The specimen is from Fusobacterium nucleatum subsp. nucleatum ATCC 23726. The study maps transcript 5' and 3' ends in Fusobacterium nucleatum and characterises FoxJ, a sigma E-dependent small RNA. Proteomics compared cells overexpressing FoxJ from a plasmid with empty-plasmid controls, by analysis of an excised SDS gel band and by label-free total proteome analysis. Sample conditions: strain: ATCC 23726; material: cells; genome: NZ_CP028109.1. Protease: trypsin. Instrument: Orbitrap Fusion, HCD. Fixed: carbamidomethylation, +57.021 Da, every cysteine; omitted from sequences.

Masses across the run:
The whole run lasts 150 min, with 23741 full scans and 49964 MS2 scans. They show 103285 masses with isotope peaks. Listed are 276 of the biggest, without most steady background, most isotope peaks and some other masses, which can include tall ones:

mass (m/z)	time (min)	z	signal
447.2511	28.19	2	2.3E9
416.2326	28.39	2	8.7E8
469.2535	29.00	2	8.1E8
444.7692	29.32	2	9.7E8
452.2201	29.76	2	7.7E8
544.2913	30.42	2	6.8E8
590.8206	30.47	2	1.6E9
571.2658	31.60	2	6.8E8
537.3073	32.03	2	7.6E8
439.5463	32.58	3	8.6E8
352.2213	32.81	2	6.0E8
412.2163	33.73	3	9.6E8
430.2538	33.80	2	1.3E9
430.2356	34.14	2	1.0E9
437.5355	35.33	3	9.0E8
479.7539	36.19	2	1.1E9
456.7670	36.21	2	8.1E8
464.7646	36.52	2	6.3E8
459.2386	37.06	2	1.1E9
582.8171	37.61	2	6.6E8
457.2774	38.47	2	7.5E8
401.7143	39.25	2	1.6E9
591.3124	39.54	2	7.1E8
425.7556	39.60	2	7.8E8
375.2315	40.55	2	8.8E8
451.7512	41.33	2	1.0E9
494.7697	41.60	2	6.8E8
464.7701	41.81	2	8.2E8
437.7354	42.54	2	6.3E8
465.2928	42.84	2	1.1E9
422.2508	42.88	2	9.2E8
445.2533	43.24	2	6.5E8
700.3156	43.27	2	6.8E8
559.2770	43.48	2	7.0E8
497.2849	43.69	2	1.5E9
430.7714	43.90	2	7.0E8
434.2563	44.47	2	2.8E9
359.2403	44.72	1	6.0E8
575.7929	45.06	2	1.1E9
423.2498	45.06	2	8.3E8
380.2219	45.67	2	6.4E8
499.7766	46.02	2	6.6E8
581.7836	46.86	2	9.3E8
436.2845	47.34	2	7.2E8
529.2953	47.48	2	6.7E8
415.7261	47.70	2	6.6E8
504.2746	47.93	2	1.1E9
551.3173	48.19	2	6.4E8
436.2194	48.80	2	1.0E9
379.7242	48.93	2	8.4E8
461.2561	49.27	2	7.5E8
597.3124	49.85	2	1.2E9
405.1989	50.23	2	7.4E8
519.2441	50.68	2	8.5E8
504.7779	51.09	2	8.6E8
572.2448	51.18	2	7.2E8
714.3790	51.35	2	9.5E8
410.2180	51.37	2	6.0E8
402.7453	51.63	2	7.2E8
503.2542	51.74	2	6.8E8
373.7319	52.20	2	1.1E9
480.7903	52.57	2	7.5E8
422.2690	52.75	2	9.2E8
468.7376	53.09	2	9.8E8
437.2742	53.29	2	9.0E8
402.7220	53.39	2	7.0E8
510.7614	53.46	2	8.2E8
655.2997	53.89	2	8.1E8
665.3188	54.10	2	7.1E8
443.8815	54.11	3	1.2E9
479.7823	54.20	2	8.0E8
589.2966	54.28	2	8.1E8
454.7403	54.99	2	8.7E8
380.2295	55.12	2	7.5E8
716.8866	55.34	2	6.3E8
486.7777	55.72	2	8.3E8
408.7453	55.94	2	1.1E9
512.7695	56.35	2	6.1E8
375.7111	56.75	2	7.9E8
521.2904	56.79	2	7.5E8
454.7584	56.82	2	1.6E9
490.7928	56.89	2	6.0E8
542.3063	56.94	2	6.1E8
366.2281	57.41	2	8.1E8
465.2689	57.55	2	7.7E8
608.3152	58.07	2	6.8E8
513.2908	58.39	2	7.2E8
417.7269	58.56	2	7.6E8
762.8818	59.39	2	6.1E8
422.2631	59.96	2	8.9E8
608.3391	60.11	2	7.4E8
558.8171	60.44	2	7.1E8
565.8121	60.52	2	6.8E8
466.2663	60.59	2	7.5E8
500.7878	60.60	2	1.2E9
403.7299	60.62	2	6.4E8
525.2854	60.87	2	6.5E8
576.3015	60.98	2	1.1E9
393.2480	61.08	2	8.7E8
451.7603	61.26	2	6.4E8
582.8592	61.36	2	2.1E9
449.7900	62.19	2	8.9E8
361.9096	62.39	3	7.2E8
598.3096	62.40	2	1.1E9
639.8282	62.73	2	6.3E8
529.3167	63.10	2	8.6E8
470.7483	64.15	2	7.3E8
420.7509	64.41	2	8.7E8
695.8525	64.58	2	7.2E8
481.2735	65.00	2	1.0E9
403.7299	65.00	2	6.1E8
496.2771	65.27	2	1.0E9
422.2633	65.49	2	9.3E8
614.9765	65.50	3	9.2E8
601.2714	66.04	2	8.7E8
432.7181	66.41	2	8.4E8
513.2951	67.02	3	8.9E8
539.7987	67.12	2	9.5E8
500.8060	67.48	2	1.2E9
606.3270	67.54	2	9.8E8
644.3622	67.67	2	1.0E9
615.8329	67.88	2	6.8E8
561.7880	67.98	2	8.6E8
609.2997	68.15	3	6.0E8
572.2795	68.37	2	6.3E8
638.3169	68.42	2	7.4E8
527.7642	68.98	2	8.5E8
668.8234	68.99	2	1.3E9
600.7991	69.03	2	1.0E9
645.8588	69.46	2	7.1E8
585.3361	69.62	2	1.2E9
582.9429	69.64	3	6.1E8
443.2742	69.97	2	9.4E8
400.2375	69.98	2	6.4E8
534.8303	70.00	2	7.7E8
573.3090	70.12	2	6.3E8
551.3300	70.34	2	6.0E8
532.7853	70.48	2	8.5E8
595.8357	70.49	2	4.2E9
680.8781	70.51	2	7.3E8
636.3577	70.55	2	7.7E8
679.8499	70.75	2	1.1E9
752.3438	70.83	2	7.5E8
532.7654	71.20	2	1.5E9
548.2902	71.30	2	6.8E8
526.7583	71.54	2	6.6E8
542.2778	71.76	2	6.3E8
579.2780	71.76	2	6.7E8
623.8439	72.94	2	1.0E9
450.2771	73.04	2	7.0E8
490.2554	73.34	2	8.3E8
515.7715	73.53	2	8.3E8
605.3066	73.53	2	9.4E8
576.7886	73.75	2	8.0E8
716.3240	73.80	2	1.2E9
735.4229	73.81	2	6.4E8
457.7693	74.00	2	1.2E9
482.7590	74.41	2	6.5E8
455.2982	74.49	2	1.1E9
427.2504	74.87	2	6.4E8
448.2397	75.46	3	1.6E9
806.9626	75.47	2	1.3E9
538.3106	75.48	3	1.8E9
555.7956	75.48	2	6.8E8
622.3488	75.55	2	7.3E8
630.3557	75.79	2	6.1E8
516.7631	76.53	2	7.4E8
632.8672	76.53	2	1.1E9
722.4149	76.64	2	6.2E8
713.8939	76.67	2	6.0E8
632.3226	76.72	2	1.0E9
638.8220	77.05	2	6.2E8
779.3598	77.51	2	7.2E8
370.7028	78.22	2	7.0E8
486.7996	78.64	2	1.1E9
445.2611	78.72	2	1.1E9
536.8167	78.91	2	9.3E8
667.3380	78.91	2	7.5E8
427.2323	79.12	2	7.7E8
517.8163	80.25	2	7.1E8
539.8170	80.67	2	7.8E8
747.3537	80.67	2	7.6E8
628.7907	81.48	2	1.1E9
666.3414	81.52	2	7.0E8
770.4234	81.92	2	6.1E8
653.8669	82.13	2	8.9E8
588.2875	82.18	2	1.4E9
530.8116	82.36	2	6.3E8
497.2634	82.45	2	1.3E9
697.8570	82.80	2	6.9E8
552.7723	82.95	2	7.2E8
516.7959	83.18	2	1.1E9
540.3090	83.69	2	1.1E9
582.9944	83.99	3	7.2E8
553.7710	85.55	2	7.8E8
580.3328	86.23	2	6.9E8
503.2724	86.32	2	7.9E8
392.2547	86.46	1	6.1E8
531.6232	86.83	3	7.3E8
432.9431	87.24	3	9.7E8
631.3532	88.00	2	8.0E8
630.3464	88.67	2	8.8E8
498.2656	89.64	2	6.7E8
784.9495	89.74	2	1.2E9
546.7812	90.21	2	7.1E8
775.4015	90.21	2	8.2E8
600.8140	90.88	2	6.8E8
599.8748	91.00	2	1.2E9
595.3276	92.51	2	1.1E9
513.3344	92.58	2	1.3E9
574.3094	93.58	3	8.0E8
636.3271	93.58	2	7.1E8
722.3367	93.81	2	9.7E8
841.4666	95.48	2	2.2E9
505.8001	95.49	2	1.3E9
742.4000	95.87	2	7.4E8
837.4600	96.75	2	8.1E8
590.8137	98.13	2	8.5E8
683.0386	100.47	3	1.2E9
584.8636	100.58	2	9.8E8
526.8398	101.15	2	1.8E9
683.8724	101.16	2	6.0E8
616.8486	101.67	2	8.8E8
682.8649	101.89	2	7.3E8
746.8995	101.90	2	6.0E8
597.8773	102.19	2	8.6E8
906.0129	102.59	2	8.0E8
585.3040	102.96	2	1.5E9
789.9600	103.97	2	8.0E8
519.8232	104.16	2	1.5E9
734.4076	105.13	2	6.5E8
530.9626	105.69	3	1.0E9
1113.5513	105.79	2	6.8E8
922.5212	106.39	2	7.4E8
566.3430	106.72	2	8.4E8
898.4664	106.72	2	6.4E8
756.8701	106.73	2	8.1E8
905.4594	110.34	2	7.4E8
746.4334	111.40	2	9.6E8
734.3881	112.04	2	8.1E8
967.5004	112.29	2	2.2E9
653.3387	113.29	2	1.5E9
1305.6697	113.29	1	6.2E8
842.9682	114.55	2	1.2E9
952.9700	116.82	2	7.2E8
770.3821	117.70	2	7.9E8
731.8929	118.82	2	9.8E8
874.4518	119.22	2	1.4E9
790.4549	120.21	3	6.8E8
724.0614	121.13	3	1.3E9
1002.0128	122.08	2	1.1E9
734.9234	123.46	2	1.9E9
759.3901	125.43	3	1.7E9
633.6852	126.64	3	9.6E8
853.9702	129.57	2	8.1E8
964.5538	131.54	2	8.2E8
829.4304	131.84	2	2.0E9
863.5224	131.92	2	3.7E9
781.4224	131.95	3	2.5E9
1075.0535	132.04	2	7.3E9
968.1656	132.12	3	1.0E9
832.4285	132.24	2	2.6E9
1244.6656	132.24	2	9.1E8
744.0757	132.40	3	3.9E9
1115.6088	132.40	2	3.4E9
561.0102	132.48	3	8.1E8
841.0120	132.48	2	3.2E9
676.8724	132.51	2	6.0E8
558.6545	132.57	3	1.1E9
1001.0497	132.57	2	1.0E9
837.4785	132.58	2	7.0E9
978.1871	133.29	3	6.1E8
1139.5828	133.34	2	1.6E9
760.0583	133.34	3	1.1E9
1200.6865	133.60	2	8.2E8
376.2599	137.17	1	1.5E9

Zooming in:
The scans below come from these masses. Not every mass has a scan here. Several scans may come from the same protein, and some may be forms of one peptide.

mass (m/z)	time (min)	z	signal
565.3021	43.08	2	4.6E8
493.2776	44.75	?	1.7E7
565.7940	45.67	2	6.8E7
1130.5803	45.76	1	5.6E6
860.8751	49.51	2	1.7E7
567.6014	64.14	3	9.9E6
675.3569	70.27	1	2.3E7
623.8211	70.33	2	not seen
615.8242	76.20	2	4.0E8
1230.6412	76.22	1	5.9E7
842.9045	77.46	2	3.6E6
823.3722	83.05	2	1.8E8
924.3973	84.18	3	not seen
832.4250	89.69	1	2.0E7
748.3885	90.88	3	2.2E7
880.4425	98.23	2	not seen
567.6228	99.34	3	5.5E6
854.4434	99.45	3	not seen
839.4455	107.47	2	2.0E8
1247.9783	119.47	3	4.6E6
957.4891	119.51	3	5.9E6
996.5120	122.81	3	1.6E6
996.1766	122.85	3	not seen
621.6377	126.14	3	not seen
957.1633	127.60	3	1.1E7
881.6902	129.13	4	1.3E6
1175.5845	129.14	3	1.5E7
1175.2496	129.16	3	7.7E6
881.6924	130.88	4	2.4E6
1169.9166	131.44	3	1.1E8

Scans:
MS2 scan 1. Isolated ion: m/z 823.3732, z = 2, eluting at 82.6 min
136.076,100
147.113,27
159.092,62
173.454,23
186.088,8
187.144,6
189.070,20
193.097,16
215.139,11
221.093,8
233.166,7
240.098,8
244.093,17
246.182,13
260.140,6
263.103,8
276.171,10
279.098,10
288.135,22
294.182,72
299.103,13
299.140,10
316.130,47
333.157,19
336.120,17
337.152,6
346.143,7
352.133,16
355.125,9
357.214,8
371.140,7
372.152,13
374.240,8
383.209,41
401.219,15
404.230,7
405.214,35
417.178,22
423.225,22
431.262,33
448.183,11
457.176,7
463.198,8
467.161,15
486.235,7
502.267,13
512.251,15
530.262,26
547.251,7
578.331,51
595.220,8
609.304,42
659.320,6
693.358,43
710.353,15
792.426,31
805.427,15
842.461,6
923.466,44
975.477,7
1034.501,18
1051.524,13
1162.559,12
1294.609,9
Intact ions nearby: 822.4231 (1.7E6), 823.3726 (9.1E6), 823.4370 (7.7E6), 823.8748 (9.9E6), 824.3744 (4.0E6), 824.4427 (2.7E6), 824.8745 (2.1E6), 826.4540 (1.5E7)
Match: MGYDQQMVDFGQVK
Match confidence: very high
Protein: 2-hydroxyglutaryl-CoA dehydratase D-component (hgdB, D5RC19)
Peak assignments: imm. Y (136.076), y1 (147.113), b2 (189.070), y2 (246.182), int. FGQ (333.157), int. GYD (336.120), int. MVD (346.143), b3 (352.133), y3-NH3 (357.214), int. DQQ (372.152), y3 (374.240), y4 (431.262), int. DFGQ (448.183), b4 (467.161), y5 (578.331), b5 (595.220), y6 (693.358), y7 (792.426), y8 (923.466), y9-NH3 (1034.501), y9 (1051.524), y10-NH3 (1162.559), y11 (1294.609)

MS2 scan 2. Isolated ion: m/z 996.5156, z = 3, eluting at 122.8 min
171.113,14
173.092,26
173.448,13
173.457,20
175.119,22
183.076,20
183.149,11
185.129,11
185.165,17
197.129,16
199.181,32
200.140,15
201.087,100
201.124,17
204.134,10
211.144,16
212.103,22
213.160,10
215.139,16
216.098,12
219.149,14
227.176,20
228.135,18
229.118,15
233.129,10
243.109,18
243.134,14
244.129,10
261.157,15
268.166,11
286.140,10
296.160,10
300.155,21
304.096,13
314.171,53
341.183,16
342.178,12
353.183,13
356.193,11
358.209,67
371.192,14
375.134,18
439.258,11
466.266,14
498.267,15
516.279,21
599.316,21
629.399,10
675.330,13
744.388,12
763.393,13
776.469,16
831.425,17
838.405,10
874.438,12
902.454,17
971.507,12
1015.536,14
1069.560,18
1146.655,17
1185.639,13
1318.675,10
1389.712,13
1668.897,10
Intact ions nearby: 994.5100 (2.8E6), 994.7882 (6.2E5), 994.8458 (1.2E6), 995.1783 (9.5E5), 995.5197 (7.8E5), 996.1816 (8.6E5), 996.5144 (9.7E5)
Match: EALLGMDALNQVEIDKIM(ox)LELDGTPNK with an M+1 precursor
Match confidence: low
Other contenders: EALLGM(ox)DALNQVEIDKIMLELDGTPNK with an M+1 precursor (very low)
Too few site-determining ions to place the modification firmly.
Protein: a variant or close relative of Enolase (eno, Q8RI55), if the peptide is right
Peak assignments, assuming the first: a2 (173.092), b2-H2O (183.076), b2 (201.087), y2-NH3 (244.129), y2 (261.157), int. LDG (286.140), b3-H2O (296.160), int. DAL (300.155), int. GMD (304.096), b3 (314.171), y3-NH3 (341.183), int. NQV (342.178), int. LNQ (356.193), y3 (358.209), int. GMDA (375.134), b5-H2O (466.266), y5-H2O (498.267), y5 (516.279), y7 (744.388), y10-CH4SO (1069.560)

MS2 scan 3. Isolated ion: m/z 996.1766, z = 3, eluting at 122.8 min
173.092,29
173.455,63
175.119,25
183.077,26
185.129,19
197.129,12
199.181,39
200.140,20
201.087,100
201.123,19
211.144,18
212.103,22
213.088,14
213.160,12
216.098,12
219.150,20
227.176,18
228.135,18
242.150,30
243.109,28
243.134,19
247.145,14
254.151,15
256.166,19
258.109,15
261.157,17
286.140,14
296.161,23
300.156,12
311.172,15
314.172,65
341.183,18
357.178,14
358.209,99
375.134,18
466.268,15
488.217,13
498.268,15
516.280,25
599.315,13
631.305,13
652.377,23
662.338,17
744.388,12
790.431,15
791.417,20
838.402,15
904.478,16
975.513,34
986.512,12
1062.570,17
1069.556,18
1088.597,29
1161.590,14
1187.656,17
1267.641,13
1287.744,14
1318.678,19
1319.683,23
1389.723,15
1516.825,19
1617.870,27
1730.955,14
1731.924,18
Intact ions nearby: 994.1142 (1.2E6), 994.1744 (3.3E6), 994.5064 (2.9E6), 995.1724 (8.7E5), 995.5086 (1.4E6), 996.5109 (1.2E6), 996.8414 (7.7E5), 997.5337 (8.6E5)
Match: EALLGMDALNQVEIDKIM(ox)LELDGTPNK
Match confidence: moderate
Other contenders: EALLGM(ox)DALNQVEIDKIMLELDGTPNK (very low)
Too few site-determining ions to place the modification firmly.
Protein: a variant or close relative of Enolase (eno, Q8RI55)
Peak assignments, assuming the first: a2 (173.092), b2-H2O (183.077), b2 (201.087), y2 (261.157), int. LDG (286.140), b3-H2O (296.161), int. DAL (300.156), b3 (314.172), y3-NH3 (341.183), int. QVE (357.178), y3 (358.209), int. GMDA (375.134), b5-H2O (466.268), y5-H2O (498.268), y5 (516.280), y6 (631.305), y7 (744.388), y9 (986.512), y10-CH4SO (1069.556)
Probable second peptide in the scan: AAIQNSTSVASLLLTTEVVIANKKEEEK, charge 3, m/z 996.22; its peaks: b3 (256.166), y5 (662.338), y6 (790.431), y7 (904.478), y8 (975.513), y9 (1088.597), y13 (1516.825), y14 (1617.870), y15 (1730.955)

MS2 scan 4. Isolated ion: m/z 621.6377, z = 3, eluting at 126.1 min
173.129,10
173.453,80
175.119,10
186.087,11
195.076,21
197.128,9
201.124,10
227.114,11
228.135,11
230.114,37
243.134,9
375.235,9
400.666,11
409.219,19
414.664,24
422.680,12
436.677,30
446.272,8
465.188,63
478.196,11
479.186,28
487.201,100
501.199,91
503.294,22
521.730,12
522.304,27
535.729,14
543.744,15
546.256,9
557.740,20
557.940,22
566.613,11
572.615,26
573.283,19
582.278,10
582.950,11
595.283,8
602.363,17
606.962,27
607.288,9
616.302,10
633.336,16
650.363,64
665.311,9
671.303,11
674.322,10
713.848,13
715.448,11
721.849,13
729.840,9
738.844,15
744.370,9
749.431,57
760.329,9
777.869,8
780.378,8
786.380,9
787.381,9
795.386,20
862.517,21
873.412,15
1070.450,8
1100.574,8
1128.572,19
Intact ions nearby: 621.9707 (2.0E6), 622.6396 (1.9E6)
Match: TQLETFNELVQLSRF and a calcium ion in place of two protons (+37.947 Da), position not fixed by the fragments
Match confidence: high
Protein: 2-hydroxyglutaryl-CoA dehydratase D-component (hgdB, D5RC19)
Peak assignments: b2 (230.114), y3 (409.219), y4 (522.304), b5 (573.283), y5-NH3 (633.336), y5 (650.363), y6 (749.431), y7 (862.517)

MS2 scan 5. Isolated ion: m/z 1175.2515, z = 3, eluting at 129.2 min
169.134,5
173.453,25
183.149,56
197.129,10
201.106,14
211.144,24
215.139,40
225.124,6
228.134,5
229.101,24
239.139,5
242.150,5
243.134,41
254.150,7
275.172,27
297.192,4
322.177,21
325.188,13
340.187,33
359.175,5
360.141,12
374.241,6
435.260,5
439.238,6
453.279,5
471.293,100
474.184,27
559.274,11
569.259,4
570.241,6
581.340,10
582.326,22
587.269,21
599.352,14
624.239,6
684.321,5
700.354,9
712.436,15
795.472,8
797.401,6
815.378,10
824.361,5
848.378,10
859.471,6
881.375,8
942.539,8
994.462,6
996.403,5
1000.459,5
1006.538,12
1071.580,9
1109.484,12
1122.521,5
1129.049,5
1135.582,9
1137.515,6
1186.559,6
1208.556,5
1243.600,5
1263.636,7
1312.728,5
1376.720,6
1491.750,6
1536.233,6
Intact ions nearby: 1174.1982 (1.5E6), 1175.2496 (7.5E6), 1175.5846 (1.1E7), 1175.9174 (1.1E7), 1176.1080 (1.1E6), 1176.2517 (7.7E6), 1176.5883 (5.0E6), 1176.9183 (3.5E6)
Match: ELPLPMMNILN(deam)GGAHADSAVDLQEFM(ox)IQPVGAK
Match confidence: high
Protein: Enolase (eno, Q8RI55)
Peak assignments: int. PV-CO (169.134), int. LP-CO (183.149), int. PV (197.129), int. PM-CO (201.106), int. LP (211.144), a2 (215.139), b2-H2O (225.124), int. NI (228.134), int. PM (229.101), int. LQ (242.150), b2 (243.134), int. PVG (254.150), y3 (275.172), b3-H2O (322.177), int. QPV (325.188), b3 (340.187), int. MNI (359.175), int. PMM (360.141), y4 (374.241), b4-H2O (435.260), int. PLPM (439.238), y5 (471.293), int. PMMN (474.184), y6-NH3 (582.326), int. PMMNI (587.269), y6 (599.352), int. PLPMMN (684.321), int. PMMNIL (700.354), y7 (712.436), y8-CH4SO (795.472), y8 (859.471), y9-CH4SO (942.539), y9 (1006.538), y10-CH4SO (1071.580), y22++ (1129.049), y10 (1135.582), y23++ (1186.559), y11 (1263.636), y12-CH4SO (1312.728), y12 (1376.720), y13 (1491.750), y29++ (1536.233)

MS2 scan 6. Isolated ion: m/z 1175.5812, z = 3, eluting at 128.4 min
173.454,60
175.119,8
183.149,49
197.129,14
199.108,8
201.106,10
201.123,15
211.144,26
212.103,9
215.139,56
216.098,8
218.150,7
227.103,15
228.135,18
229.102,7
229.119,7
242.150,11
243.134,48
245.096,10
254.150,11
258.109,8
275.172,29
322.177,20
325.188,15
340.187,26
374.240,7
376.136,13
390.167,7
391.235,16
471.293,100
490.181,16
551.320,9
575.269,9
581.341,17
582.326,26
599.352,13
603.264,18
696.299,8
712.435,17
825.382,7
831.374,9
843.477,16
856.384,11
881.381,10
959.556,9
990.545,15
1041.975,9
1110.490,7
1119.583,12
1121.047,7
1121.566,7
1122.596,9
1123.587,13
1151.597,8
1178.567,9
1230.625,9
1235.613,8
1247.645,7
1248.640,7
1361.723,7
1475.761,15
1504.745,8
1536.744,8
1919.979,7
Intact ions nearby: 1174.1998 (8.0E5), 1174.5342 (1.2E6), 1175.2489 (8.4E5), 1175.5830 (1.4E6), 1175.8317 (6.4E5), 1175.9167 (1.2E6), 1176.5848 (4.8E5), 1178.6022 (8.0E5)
Match: ELPLPM(ox)M(ox)NILNGGAHADSAVDVQEFMIQPVGAK
Match confidence: high
Protein: a variant or close relative of Enolase (eno, Q8RI55)
Peak assignments: int. LP-CO (183.149), int. PV (197.129), y2-NH3 (201.123), int. LP (211.144), a2 (215.139), y2 (218.150), int. NI (228.135), int. IQ (242.150), b2 (243.134), int. PM(ox) (245.096), int. PVG (254.150), int. QE (258.109), y3 (275.172), b3-H2O (322.177), int. QPV (325.188), b3 (340.187), y4 (374.240), y5 (471.293), y6-NH3 (582.326), y6 (599.352), y7 (712.435), y8 (843.477), y9 (990.545), y10 (1119.583), y11-NH3 (1230.625), y11 (1247.645), y11 isotope (1248.640), y29-CH4SO++ (1504.745), y29++ (1536.744)

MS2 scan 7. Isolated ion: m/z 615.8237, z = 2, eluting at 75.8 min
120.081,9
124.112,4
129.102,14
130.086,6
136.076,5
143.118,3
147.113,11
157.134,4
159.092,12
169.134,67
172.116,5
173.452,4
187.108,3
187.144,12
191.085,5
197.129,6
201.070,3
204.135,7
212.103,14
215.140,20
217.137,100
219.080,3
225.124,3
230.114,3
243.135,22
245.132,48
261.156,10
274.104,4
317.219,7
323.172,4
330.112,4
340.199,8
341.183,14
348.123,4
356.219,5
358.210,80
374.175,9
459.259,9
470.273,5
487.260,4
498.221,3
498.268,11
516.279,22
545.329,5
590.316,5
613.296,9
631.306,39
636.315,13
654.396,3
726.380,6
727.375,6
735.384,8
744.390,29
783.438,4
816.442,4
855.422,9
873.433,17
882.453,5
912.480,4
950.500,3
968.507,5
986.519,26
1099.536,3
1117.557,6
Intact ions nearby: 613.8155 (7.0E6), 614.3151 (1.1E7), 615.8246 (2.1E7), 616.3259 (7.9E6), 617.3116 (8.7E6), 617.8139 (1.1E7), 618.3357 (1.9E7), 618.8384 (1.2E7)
Match: IMLELDGTPNK
Match confidence: very high
Protein: a variant or close relative of Enolase (eno, Q8RI55)
Peak assignments: y1-H2O (129.102), y1-NH3 (130.086), y1 (147.113), int. PN (212.103), int. LE-CO (215.140), a2 (217.137), int. LE-H2O (225.124), int. LE (243.135), b2 (245.132), y2 (261.156), int. DGT (274.104), y3-H2O (340.199), y3-NH3 (341.183), int. LEL (356.219), int. MLE (374.175), y4 (459.259), b4 (487.260), y5-H2O (498.268), y5 (516.279), y6-H2O (613.296), y6 (631.306), y7-H2O (726.380), y7 (744.390), b8-H2O (855.422), b8 (873.433), y9-H2O (968.507), y9 (986.519), y10 (1117.557)

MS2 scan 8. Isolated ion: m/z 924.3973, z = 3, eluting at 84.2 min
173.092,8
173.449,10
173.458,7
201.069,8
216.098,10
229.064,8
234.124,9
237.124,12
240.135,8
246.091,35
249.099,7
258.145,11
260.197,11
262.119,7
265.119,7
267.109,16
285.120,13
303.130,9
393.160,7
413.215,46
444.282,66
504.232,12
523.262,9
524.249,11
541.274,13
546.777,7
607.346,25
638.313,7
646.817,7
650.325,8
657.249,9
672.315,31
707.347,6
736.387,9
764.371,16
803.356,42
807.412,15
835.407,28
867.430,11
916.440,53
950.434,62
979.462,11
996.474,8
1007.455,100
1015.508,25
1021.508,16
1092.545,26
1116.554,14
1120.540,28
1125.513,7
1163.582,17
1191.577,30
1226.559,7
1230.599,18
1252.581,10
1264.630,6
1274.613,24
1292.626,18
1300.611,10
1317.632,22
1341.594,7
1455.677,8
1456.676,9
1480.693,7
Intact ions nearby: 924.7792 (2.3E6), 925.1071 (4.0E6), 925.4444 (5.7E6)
Match: ADGCLLFM(ox)MNFNDTEEMEYPSLK
Match confidence: low
Other contenders: ADGCLLFMM(ox)NFNDTEEMEYPSLK (low)
Too few site-determining ions to place the modification firmly.
Protein: 2-hydroxyglutaryl-CoA dehydratase D-component (hgdB, D5RC19)
Peak assignments, assuming the first: a3 (216.098), y2 (260.197), y4 (444.282), y5 (607.346), y6 (736.387), y7 (867.430), y8 (996.474), y9 (1125.513), y10 (1226.559), y11 (1341.594)

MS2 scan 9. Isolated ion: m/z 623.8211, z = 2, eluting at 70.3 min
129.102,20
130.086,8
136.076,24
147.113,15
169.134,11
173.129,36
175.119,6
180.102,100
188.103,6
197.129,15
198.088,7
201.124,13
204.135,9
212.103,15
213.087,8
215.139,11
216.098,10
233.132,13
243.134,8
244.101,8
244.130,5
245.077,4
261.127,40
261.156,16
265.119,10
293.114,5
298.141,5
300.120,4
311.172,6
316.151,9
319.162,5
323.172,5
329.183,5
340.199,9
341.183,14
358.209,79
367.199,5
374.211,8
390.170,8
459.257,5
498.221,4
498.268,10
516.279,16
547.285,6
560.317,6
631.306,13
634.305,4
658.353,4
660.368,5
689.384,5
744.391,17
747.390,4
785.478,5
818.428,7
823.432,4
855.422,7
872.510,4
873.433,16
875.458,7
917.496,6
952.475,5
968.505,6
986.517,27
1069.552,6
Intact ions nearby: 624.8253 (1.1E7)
Compared with scan 7, this peptide measures about 15.99 Da heavier. Shared peaks include that scan's y1, y2, y4, y5, y6, y7 and y9. Shifted by that mass: that scan's b2 to 261.127.
Match: IM(ox)LELDGTPNK
Match confidence: very high
Protein: a variant or close relative of Enolase (eno, Q8RI55)
Peak assignments: y1-H2O (129.102), y1-NH3 (130.086), y1 (147.113), b2-CH4SO (197.129), int. PN (212.103), int. LE-CO (215.139), a2 (233.132), int. LE (243.134), y2-NH3 (244.130), b2 (261.127), y2 (261.156), y3-H2O (340.199), y3-NH3 (341.183), y3 (358.209), b3 (374.211), int. M(ox)LE (390.170), y4 (459.257), y5-H2O (498.268), y5 (516.279), y6 (631.306), y7 (744.391), y8-H2O (855.422), y8 (873.433), y9-H2O (968.505), y9 (986.517), y10-CH4SO (1069.552)

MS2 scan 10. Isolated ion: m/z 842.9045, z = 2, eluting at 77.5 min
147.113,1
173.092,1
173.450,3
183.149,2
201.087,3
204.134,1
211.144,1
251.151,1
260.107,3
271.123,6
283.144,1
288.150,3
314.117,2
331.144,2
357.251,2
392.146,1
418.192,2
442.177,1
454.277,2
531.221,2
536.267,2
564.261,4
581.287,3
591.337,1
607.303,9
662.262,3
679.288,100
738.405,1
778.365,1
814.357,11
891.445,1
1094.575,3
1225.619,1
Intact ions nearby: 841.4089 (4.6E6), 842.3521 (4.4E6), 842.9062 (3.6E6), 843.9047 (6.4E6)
Match: EAMQMGAEVFHHLGK
Match confidence: high
Protein: Enolase (eno, Q8RI55)
Peak assignments: y1 (147.113), a2 (173.092), b2 (201.087), y2 (204.134), b3-H2O (314.117), b4-H2O (442.177), y4 (454.277), y5 (591.337), y6 (738.405), y10 (1094.575), y11 (1225.619)

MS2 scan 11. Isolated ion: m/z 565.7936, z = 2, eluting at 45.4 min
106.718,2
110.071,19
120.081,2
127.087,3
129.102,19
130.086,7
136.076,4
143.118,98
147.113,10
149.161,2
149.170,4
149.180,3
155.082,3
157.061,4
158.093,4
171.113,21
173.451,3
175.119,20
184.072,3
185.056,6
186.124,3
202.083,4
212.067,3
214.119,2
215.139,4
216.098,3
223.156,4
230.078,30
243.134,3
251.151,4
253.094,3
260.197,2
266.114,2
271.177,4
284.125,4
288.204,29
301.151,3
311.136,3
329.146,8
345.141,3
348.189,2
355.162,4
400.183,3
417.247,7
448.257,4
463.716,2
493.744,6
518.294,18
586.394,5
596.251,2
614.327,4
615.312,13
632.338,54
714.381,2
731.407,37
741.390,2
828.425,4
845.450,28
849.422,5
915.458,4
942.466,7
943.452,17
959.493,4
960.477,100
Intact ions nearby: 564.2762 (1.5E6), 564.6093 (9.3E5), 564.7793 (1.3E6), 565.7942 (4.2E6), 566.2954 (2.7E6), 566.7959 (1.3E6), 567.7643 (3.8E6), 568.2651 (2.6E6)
Match: AVN(deam)NVNTEIR
Match confidence: very high
Protein: Enolase (eno, Q8RI55)
Peak assignments: a2 (143.118), y1-NH3 (158.093), b2 (171.113), y1 (175.119), int. NV-CO (186.124), int. N(deam)N-CO (202.083), int. NV (214.119), int. EI-CO (215.139), int. NT (216.098), int. N(deam)N (230.078), int. EI (243.134), y2-NH3 (271.177), y2 (288.204), int. VN(deam)N (329.146), int. NTE (345.141), b4 (400.183), y3 (417.247), y4 (518.294), y5-H2O (614.327), y5-NH3 (615.312), y5 (632.338), y6-NH3 (714.381), y6 (731.407), y7-NH3 (828.425), y7 (845.450), y8-H2O (942.466), y8-NH3 (943.452), y8 (960.477)

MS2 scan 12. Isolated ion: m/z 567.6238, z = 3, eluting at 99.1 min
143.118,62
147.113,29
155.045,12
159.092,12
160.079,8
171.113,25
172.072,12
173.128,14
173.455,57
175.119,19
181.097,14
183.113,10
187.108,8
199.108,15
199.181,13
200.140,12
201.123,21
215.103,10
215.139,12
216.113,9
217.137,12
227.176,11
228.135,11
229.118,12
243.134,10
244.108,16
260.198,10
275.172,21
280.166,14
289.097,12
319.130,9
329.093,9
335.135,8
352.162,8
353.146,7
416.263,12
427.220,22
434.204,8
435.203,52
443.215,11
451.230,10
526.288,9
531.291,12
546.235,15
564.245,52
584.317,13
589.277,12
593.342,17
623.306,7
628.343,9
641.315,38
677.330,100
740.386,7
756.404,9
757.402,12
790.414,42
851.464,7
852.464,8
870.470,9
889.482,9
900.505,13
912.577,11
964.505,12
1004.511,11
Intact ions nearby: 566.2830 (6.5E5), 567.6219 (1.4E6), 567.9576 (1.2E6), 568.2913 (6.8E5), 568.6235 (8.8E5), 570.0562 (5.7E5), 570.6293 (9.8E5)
Match: GNPTVEVDVILECGAK
Match confidence: very high
Protein: Enolase (eno, Q8RI55)
Peak assignments: y1 (147.113), b2-NH3 (155.045), b2 (172.072), y2-H2O (200.140), y2-NH3 (201.123), y3 (275.172), int. CGA (289.097), b4-H2O (352.162), b4-NH3 (353.146), int. PTVE (427.220), y4 (435.203), int. VEVD (443.215), b5-H2O (451.230), int. PTVEV (526.288), y5-H2O (546.235), y5 (564.245), int. PTVEVD (641.315), y6 (677.330), y7 (790.414), y8 (889.482), y9 (1004.511)

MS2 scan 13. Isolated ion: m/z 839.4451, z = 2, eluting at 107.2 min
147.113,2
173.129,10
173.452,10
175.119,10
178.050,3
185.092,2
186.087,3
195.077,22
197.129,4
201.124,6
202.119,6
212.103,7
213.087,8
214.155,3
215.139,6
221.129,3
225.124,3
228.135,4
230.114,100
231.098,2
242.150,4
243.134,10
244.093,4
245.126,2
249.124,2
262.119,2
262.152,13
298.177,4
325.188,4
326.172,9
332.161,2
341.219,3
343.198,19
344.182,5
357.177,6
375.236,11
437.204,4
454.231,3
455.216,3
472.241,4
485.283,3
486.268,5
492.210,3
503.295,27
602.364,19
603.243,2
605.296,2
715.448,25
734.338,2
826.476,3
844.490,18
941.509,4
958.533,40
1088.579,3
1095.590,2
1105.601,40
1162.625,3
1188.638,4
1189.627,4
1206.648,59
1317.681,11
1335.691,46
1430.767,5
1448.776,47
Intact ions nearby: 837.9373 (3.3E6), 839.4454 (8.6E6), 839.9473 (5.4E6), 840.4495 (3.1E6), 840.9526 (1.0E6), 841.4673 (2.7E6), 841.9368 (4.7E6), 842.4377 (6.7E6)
Match: TQLETFNELVQLSR
Match confidence: very high
Protein: 2-hydroxyglutaryl-CoA dehydratase D-component (hgdB, D5RC19)
Peak assignments: int. LS-CO (173.129), y1 (175.119), int. LS (201.124), a2 (202.119), b2-H2O (212.103), b2-NH3 (213.087), int. QL-CO (214.155), int. LE-CO (215.139), int. TF-CO (221.129), int. LE-H2O (225.124), int. VQ (228.135), b2 (230.114), int. ET (231.098), int. QL (242.150), int. LE (243.134), int. NE (244.093), y2-NH3 (245.126), int. TF (249.124), int. FN (262.119), y2 (262.152), b3-H2O (325.188), b3-NH3 (326.172), int. LVQ (341.219), b3 (343.198), int. LET (344.182), int. NEL (357.177), y3 (375.236), b4-H2O (454.231), b4-NH3 (455.216), b4 (472.241), y4-H2O (485.283), y4-NH3 (486.268), int. ETFN (492.210), y4 (503.295), y5 (602.364), y6 (715.448), y7-H2O (826.476), y7 (844.490), y8-NH3 (941.509), y8 (958.533), y9-NH3 (1088.579), y9 (1105.601), y10-H2O (1188.638), y10-NH3 (1189.627), y10 (1206.648), y11-H2O (1317.681), y11 (1335.691), y12-H2O (1430.767), y12 (1448.776)

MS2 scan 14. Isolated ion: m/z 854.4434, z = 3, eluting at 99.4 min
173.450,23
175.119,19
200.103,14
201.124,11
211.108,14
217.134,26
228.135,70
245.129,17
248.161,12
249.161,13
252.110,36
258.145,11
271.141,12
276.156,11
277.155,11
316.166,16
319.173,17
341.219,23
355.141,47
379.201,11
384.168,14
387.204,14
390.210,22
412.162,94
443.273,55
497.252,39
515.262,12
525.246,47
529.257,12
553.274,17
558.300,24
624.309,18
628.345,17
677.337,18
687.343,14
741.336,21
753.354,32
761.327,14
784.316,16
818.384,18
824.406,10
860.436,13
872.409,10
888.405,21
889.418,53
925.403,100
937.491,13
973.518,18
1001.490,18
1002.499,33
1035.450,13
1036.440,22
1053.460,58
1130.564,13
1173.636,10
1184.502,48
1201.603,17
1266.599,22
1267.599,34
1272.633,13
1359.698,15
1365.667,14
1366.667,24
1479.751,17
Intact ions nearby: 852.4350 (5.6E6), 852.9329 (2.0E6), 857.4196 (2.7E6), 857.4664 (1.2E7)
Match: LTQ(deam)AIGDRVQIVGDDLFVTNTER
Match confidence: very low
Other contenders: LTQAIGDRVQ(deam)IVGDDLFVTNTER (very low); IFEKGVEGISIAHNHPSGNSKPSR (very low); LTQAIGDRVQIVGDDLFVTNTER with an M+1 precursor (very low)
Protein: a variant or close relative of Enolase (eno, Q8RI55), if the peptide is right
Peak assignments, assuming the first: y1 (175.119), y3-H2O (387.204), y11 (1266.599), y12 (1365.667), y12 isotope (1366.667)

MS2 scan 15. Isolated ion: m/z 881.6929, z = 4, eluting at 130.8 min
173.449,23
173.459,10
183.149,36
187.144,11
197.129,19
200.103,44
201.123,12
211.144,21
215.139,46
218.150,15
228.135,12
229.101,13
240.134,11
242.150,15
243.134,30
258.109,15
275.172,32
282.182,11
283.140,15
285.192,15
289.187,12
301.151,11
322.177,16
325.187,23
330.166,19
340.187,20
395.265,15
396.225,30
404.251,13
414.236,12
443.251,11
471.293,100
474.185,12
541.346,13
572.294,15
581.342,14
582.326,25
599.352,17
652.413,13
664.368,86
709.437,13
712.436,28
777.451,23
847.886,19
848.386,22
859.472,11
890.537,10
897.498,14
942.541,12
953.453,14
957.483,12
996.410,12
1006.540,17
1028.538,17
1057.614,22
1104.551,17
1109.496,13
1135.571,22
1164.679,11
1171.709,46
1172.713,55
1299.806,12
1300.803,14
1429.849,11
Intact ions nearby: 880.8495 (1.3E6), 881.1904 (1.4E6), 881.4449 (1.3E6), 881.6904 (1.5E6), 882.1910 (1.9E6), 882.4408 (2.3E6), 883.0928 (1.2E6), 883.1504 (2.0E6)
Match: ELPLPMMNILNGGAHADSAVDLQEFM(ox)IQPVGAK with an M+1 precursor
Match confidence: moderate
Other contenders: ELPLPMMNILN(deam)GGAHADSAVDLQEFM(ox)IQPVGAK (very low)
The 1 Da shift has two readings: isotope or deamidation.
Protein: Enolase (eno, Q8RI55)
Peak assignments, assuming the first: y2-NH3 (201.123), a2 (215.139), y2 (218.150), int. VGA (228.135), b2 (243.134), y3 (275.172), b3-H2O (322.177), int. QPV (325.187), b3 (340.187), y5 (471.293), int. PMMN (474.185), y6-NH3 (582.326), y6 (599.352), y7 (712.436), y8 (859.472), y9-CH4SO (942.541), y9 (1006.540)

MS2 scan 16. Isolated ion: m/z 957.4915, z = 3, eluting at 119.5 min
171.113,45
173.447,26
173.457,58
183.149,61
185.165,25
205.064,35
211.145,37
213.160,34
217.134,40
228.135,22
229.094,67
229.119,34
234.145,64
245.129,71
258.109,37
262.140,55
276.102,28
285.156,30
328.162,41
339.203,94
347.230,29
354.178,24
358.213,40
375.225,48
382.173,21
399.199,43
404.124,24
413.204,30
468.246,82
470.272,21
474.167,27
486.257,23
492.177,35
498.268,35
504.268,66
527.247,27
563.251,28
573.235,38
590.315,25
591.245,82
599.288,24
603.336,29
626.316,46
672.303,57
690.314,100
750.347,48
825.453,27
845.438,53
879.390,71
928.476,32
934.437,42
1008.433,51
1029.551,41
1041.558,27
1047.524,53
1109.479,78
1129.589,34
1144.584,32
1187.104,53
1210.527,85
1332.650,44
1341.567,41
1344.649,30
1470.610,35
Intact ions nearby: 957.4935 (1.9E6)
Match: AVNNVN(deam)TEIREALLGMDALNQVEIDK
Match confidence: low
Protein: Enolase (eno, Q8RI55), if the peptide is right
Peak assignments: b2 (171.113), y2 (262.140), b3 (285.156), int. VNN (328.162), y3 (375.225), b4-NH3 (382.173), b4 (399.199), a5 (470.272), y4-H2O (486.257), b5 (498.268), y4 (504.268), y5 (603.336), y7 (845.438), y9 (1029.551), y20++ (1129.589), y10 (1144.584), y21++ (1187.104), y12 (1332.650)

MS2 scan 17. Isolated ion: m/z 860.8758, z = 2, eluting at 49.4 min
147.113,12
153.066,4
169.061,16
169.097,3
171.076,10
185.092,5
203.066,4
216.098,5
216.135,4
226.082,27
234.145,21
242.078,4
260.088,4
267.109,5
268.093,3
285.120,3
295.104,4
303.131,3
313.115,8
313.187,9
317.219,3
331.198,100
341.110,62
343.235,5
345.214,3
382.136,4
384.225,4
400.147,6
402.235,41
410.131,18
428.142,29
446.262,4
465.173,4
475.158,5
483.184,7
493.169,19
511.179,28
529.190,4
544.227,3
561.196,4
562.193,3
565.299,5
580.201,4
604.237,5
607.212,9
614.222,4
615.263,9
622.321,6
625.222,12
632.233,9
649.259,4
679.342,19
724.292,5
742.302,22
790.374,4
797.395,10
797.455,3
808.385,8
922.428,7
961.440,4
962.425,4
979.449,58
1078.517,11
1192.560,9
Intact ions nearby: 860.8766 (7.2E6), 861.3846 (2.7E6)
Match: AN(-nh3)GDSTNVGNEGGYAPSK
Match confidence: moderate
Protein: Enolase (eno, Q8RI55), if the peptide is right
Peak assignments: y1 (147.113), b2 (169.061), int. AP (169.097), int. PS (185.092), int. DS (203.066), int. TN (216.098), y2-H2O (216.135), b3 (226.082), y2 (234.145), int. GDS-H2O (242.078), int. GDS (260.088), int. STN-H2O (285.120), int. STN (303.131), a4 (313.115), y3-H2O (313.187), y3 (331.198), b4 (341.110), y4-H2O (384.225), a5 (400.147), y4 (402.235), b5-H2O (410.131), b5 (428.142), b6-H2O (511.179), b6 (529.190), y5 (565.299), y6 (622.321), b7-H2O (625.222), y7 (679.342), b8-H2O (724.292), b8 (742.302), y8-H2O (790.374), y8 (808.385), y9 (922.428), y10-H2O (961.440), y10-NH3 (962.425), y10 (979.449), y11 (1078.517), y12 (1192.560)

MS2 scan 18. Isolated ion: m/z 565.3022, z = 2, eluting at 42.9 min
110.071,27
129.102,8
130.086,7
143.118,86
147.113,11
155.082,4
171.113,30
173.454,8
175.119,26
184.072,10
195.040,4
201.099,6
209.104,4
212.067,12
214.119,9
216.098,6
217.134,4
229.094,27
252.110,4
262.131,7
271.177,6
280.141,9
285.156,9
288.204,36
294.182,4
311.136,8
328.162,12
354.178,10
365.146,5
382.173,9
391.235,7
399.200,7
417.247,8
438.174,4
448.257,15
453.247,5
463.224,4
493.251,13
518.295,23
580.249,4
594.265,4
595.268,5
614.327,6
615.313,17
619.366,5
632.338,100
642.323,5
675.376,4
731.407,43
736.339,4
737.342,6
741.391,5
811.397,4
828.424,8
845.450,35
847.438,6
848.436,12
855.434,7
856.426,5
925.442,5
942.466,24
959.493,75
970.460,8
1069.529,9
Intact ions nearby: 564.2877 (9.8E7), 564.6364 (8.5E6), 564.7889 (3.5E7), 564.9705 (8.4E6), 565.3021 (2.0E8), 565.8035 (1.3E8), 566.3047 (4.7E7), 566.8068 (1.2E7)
Relative to scan 11, this peptide measures about 0.98 Da lighter. Shared peaks include scan 11's b2, y1, y2, y3, y4, y5, y6 and y7. Moved by the same mass: that scan's b4 to 399.200, y8 to 959.493.
Match: AVNNVNTEIR
Match confidence: very high
Protein: Enolase (eno, Q8RI55)
Peak assignments: a2 (143.118), b2 (171.113), y1 (175.119), int. NN-CO (201.099), int. VN (214.119), int. NT (216.098), int. NN (229.094), y2-NH3 (271.177), b3 (285.156), y2 (288.204), int. VNN (328.162), b4-NH3 (382.173), b4 (399.200), y3 (417.247), y4 (518.295), y5-H2O (614.327), y5-NH3 (615.313), y5 (632.338), y6 (731.407), y7-NH3 (828.424), y7 (845.450), y8-NH3 (942.466), y8 (959.493)
Probable second peptide in the scan: AAHNDAVGPFK, charge 2, m/z 563.79; its peaks: y1 (147.113), b3 (280.141), y2 (294.182), y3 (391.235), y4 (448.257), b6 (580.249), b8 (736.339), y8 (847.438)

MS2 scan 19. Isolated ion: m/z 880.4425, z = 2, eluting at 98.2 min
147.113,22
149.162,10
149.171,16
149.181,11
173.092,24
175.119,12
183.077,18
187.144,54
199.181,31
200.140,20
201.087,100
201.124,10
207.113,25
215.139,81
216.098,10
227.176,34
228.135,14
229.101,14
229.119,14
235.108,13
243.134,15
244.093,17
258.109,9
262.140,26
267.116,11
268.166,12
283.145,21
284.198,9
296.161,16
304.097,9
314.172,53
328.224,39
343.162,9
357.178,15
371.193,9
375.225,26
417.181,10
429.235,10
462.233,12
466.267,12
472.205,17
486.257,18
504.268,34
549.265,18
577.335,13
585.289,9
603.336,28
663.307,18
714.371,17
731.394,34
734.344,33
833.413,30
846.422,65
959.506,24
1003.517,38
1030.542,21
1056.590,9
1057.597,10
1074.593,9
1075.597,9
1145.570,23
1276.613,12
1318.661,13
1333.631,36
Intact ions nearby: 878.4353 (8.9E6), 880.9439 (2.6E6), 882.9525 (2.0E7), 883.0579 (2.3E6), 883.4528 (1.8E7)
Match: EALLGMDALN(deam)QVEIDK
Match confidence: very high
Protein: Enolase (eno, Q8RI55)
Peak assignments: y1 (147.113), a2 (173.092), b2-H2O (183.077), int. LL-CO (199.181), int. QV-CO (200.140), b2 (201.087), int. LN(deam)-CO (201.124), int. EI-CO (215.139), int. N(deam)Q-CO (216.098), int. LL (227.176), int. QV (228.135), int. LN(deam) (229.119), int. EI (243.134), int. N(deam)Q (244.093), y2 (262.140), int. LLG (284.198), b3-H2O (296.161), int. GMD (304.097), b3 (314.172), int. N(deam)QV (343.162), int. LN(deam)Q (357.178), y3 (375.225), int. LGMD (417.181), b5-H2O (466.267), int. N(deam)QVE (472.205), y4-H2O (486.257), y4 (504.268), y5 (603.336), y6-NH3 (714.371), y6 (731.394), y7 (846.422), y8 (959.506), y9 (1030.542), y10 (1145.570), y11 (1276.613), y12 (1333.631)

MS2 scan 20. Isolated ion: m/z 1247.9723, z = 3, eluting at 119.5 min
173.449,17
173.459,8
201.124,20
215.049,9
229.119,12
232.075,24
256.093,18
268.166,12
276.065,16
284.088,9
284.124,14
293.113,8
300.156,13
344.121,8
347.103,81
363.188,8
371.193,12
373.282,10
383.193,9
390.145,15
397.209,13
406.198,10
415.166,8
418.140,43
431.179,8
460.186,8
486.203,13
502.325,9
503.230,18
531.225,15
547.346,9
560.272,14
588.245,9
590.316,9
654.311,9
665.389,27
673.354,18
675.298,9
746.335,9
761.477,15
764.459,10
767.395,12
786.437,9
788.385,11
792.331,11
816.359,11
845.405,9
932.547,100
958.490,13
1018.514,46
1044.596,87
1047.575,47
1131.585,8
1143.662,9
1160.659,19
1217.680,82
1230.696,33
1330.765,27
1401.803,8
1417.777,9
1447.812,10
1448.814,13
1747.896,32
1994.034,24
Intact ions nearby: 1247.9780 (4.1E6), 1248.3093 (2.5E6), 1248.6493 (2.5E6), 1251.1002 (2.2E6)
Match: unknown

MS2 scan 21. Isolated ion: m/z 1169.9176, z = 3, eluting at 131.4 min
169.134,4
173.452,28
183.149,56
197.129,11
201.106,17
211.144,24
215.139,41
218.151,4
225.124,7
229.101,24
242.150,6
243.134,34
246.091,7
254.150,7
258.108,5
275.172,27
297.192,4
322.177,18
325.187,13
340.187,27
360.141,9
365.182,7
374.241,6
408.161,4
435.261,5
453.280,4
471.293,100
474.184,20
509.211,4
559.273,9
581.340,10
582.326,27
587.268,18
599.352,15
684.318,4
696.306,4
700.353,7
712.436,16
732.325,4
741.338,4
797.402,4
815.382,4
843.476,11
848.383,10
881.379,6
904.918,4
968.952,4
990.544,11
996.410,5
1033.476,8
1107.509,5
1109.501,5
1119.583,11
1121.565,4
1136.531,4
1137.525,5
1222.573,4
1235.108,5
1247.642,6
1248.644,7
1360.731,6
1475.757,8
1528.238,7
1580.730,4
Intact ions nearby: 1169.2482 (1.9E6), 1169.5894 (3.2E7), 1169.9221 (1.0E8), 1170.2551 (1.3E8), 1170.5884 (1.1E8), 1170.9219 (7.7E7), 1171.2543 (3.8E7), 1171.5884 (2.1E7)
Relative to scan 5, this peptide measures about 16.00 Da lighter. Recurring here: scan 5's b2, b3, y3, y4, y5, y6 and y7. Shifted by that mass: that scan's y8 to 843.476, y9 to 990.544, y10 to 1119.583, y11 to 1247.642, y12 to 1360.731.
Match: ELPLPMMNILN(deam)GGAHADSAVDLQEFMIQPVGAK
Match confidence: low
Protein: Enolase (eno, Q8RI55), if the peptide is right
Peak assignments: int. PV-CO (169.134), int. LP-CO (183.149), int. PV (197.129), int. PM-CO (201.106), int. LP (211.144), a2 (215.139), y2 (218.151), b2-H2O (225.124), int. PM (229.101), int. LQ (242.150), b2 (243.134), int. MN (246.091), int. PVG (254.150), int. QE (258.108), y3 (275.172), b3-H2O (322.177), int. QPV (325.187), b3 (340.187), int. PMM (360.141), y4 (374.241), int. EFM (408.161), b4-H2O (435.261), y5 (471.293), int. PMMN (474.184), y6-NH3 (582.326), int. PMMNI (587.268), y6 (599.352), int. PLPMMN (684.318), int. PMMNIL (700.353), y7 (712.436), y8 (843.476), y9 (990.544), y10 (1119.583), y24++ (1235.108), y11 (1247.642), y11 isotope (1248.644), y12 (1360.731), y13 (1475.757), y29++ (1528.238)

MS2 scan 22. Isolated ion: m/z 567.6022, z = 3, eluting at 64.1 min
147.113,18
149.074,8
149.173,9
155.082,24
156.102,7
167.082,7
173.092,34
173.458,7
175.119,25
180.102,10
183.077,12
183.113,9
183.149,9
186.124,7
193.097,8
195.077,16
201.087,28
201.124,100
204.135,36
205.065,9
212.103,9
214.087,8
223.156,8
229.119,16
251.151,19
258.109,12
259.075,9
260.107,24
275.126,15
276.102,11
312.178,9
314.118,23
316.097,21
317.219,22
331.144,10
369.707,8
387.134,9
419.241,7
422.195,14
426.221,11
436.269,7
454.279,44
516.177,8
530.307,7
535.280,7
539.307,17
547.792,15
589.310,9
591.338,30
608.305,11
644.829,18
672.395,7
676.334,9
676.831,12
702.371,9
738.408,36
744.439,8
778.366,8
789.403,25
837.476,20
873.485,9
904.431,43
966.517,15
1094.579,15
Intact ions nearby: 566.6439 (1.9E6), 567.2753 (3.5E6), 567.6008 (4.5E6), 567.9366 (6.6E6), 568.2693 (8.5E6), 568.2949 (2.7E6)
Against scan 10, this peptide measures about 15.99 Da heavier. The peaks in common include scan 10's b2, y1, y2, y4, y5, y6 and y10.
Match: EAMQM(ox)GAEVFHHLGK
Match confidence: high
Protein: Enolase (eno, Q8RI55)
Peak assignments: y1 (147.113), a2 (173.092), b2-H2O (183.077), y2-H2O (186.124), b2 (201.087), y2 (204.135), int. GAE (258.109), int. M(ox)GA (276.102), b3-H2O (314.118), y3 (317.219), int. AMQ (331.144), y6++ (369.707), y7++ (419.241), int. FHH (422.195), y4-H2O (436.269), y4 (454.279), int. FHHL (535.280), y10++ (547.792), y5 (591.338), y12-H2O++ (676.334), y12-NH3++ (676.831), y6 (738.408), y7 (837.476), y8 (966.517), y10 (1094.579)

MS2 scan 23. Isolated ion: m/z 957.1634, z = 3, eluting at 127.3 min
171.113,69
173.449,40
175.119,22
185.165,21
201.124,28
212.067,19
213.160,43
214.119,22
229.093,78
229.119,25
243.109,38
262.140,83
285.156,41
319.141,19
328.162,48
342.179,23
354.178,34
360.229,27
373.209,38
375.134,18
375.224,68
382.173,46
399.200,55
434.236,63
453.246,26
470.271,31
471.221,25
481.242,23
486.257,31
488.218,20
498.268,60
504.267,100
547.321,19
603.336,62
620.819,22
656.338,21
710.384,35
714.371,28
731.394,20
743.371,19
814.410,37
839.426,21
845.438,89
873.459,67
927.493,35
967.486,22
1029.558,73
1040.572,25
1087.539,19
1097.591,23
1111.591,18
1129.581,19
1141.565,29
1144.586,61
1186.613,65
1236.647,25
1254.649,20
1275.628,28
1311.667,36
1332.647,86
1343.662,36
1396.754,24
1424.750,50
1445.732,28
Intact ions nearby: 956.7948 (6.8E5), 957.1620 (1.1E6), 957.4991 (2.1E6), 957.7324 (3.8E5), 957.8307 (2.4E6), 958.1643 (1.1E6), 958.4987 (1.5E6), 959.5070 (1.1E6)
Relative to scan 18, this peptide measures about 1739.88 Da heavier. The peaks in common include scan 18's b2, b3 and b4.
Match: AVNNVNTEIREALLGMDALNQVEIDK
Match confidence: very high
Protein: Enolase (eno, Q8RI55)
Peak assignments: b2 (171.113), int. VE-CO (201.124), int. VN (214.119), int. NN (229.093), int. VE (229.119), int. NQ (243.109), y2 (262.140), b3 (285.156), int. VNN (328.162), int. NQV (342.179), int. GMDA (375.134), y3 (375.224), b4-NH3 (382.173), b4 (399.200), a5 (470.271), int. NQVE (471.221), b5-NH3 (481.242), y4-H2O (486.257), b5 (498.268), y4 (504.267), y5 (603.336), b11++ (620.819), b12++ (656.338), y6-NH3 (714.371), y6 (731.394), y7 (845.438), y9 (1029.558), b10 (1111.591), y20++ (1129.581), y10 (1144.586), y21++ (1186.613), y11 (1275.628), b12 (1311.667), y12 (1332.647), a13 (1396.754), b13 (1424.750), y13 (1445.732)

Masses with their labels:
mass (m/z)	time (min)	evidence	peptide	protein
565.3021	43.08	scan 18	AVNNVNTEIR	eno
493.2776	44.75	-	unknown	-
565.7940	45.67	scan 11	AVN(deam)NVNTEIR	eno
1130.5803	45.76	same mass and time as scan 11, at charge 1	AVN(deam)NVNTEIR	eno
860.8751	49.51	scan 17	AN(-nh3)GDSTNVGNEGGYAPSK (uncertain)	eno, if the peptide is right
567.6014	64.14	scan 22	EAMQM(ox)GAEVFHHLGK	eno
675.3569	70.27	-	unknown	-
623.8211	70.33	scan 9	IM(ox)LELDGTPNK	a variant or close relative of eno
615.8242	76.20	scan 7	IMLELDGTPNK	a variant or close relative of eno
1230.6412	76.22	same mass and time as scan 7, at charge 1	IMLELDGTPNK	a variant or close relative of eno
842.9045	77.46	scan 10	EAMQMGAEVFHHLGK	eno
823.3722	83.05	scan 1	MGYDQQMVDFGQVK	hgdB
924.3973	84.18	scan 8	ADGCLLFM(ox)MNFNDTEEMEYPSLK (site uncertain)	hgdB
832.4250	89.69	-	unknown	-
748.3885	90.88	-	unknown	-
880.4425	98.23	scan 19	EALLGMDALN(deam)QVEIDK	eno
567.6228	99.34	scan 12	GNPTVEVDVILECGAK	eno
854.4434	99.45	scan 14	LTQ(deam)AIGDRVQIVGDDLFVTNTER (only a guess)	a variant or close relative of eno, if the peptide is right
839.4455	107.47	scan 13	TQLETFNELVQLSR	hgdB
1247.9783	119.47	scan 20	unknown	-
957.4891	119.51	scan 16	AVNNVN(deam)TEIREALLGMDALNQVEIDK (only a guess)	eno, if the peptide is right
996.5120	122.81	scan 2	EALLGMDALNQVEIDKIM(ox)LELDGTPNK with an M+1 precursor (only a guess)	a variant or close relative of eno, if the peptide is right
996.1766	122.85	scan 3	EALLGMDALNQVEIDKIM(ox)LELDGTPNK (site uncertain)	a variant or close relative of eno
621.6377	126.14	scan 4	TQLETFNELVQLSRF and a calcium ion in place of two protons (+37.947 Da), position not fixed by the fragments	hgdB
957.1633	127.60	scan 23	AVNNVNTEIREALLGMDALNQVEIDK	eno
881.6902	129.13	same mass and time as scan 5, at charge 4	ELPLPMMNILN(deam)GGAHADSAVDLQEFM(ox)IQPVGAK	eno
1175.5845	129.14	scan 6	ELPLPM(ox)M(ox)NILNGGAHADSAVDVQEFMIQPVGAK	a variant or close relative of eno
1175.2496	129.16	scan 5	ELPLPMMNILN(deam)GGAHADSAVDLQEFM(ox)IQPVGAK	eno
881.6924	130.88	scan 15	ELPLPMMNILNGGAHADSAVDLQEFM(ox)IQPVGAK with an M+1 precursor (uncertain)	eno
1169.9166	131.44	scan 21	ELPLPMMNILN(deam)GGAHADSAVDLQEFMIQPVGAK (uncertain)	eno, if the peptide is right

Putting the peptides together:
- Scans 1, 4, 8 and 13: 4 peptides of 2-hydroxyglutaryl-CoA dehydratase D-component (hgdB, D5RC19). These scans cover residues 319-341 and 354-382 of its 382 residues.
- Scans 3, 5, 6, 7, 9, 10, 11, 12, 15, 18, 19, 22 and 23: 9 peptides of Enolase (eno, Q8RI55) or of its close relatives. Scans 2, 14, 16, 17 and 21 may belong here too.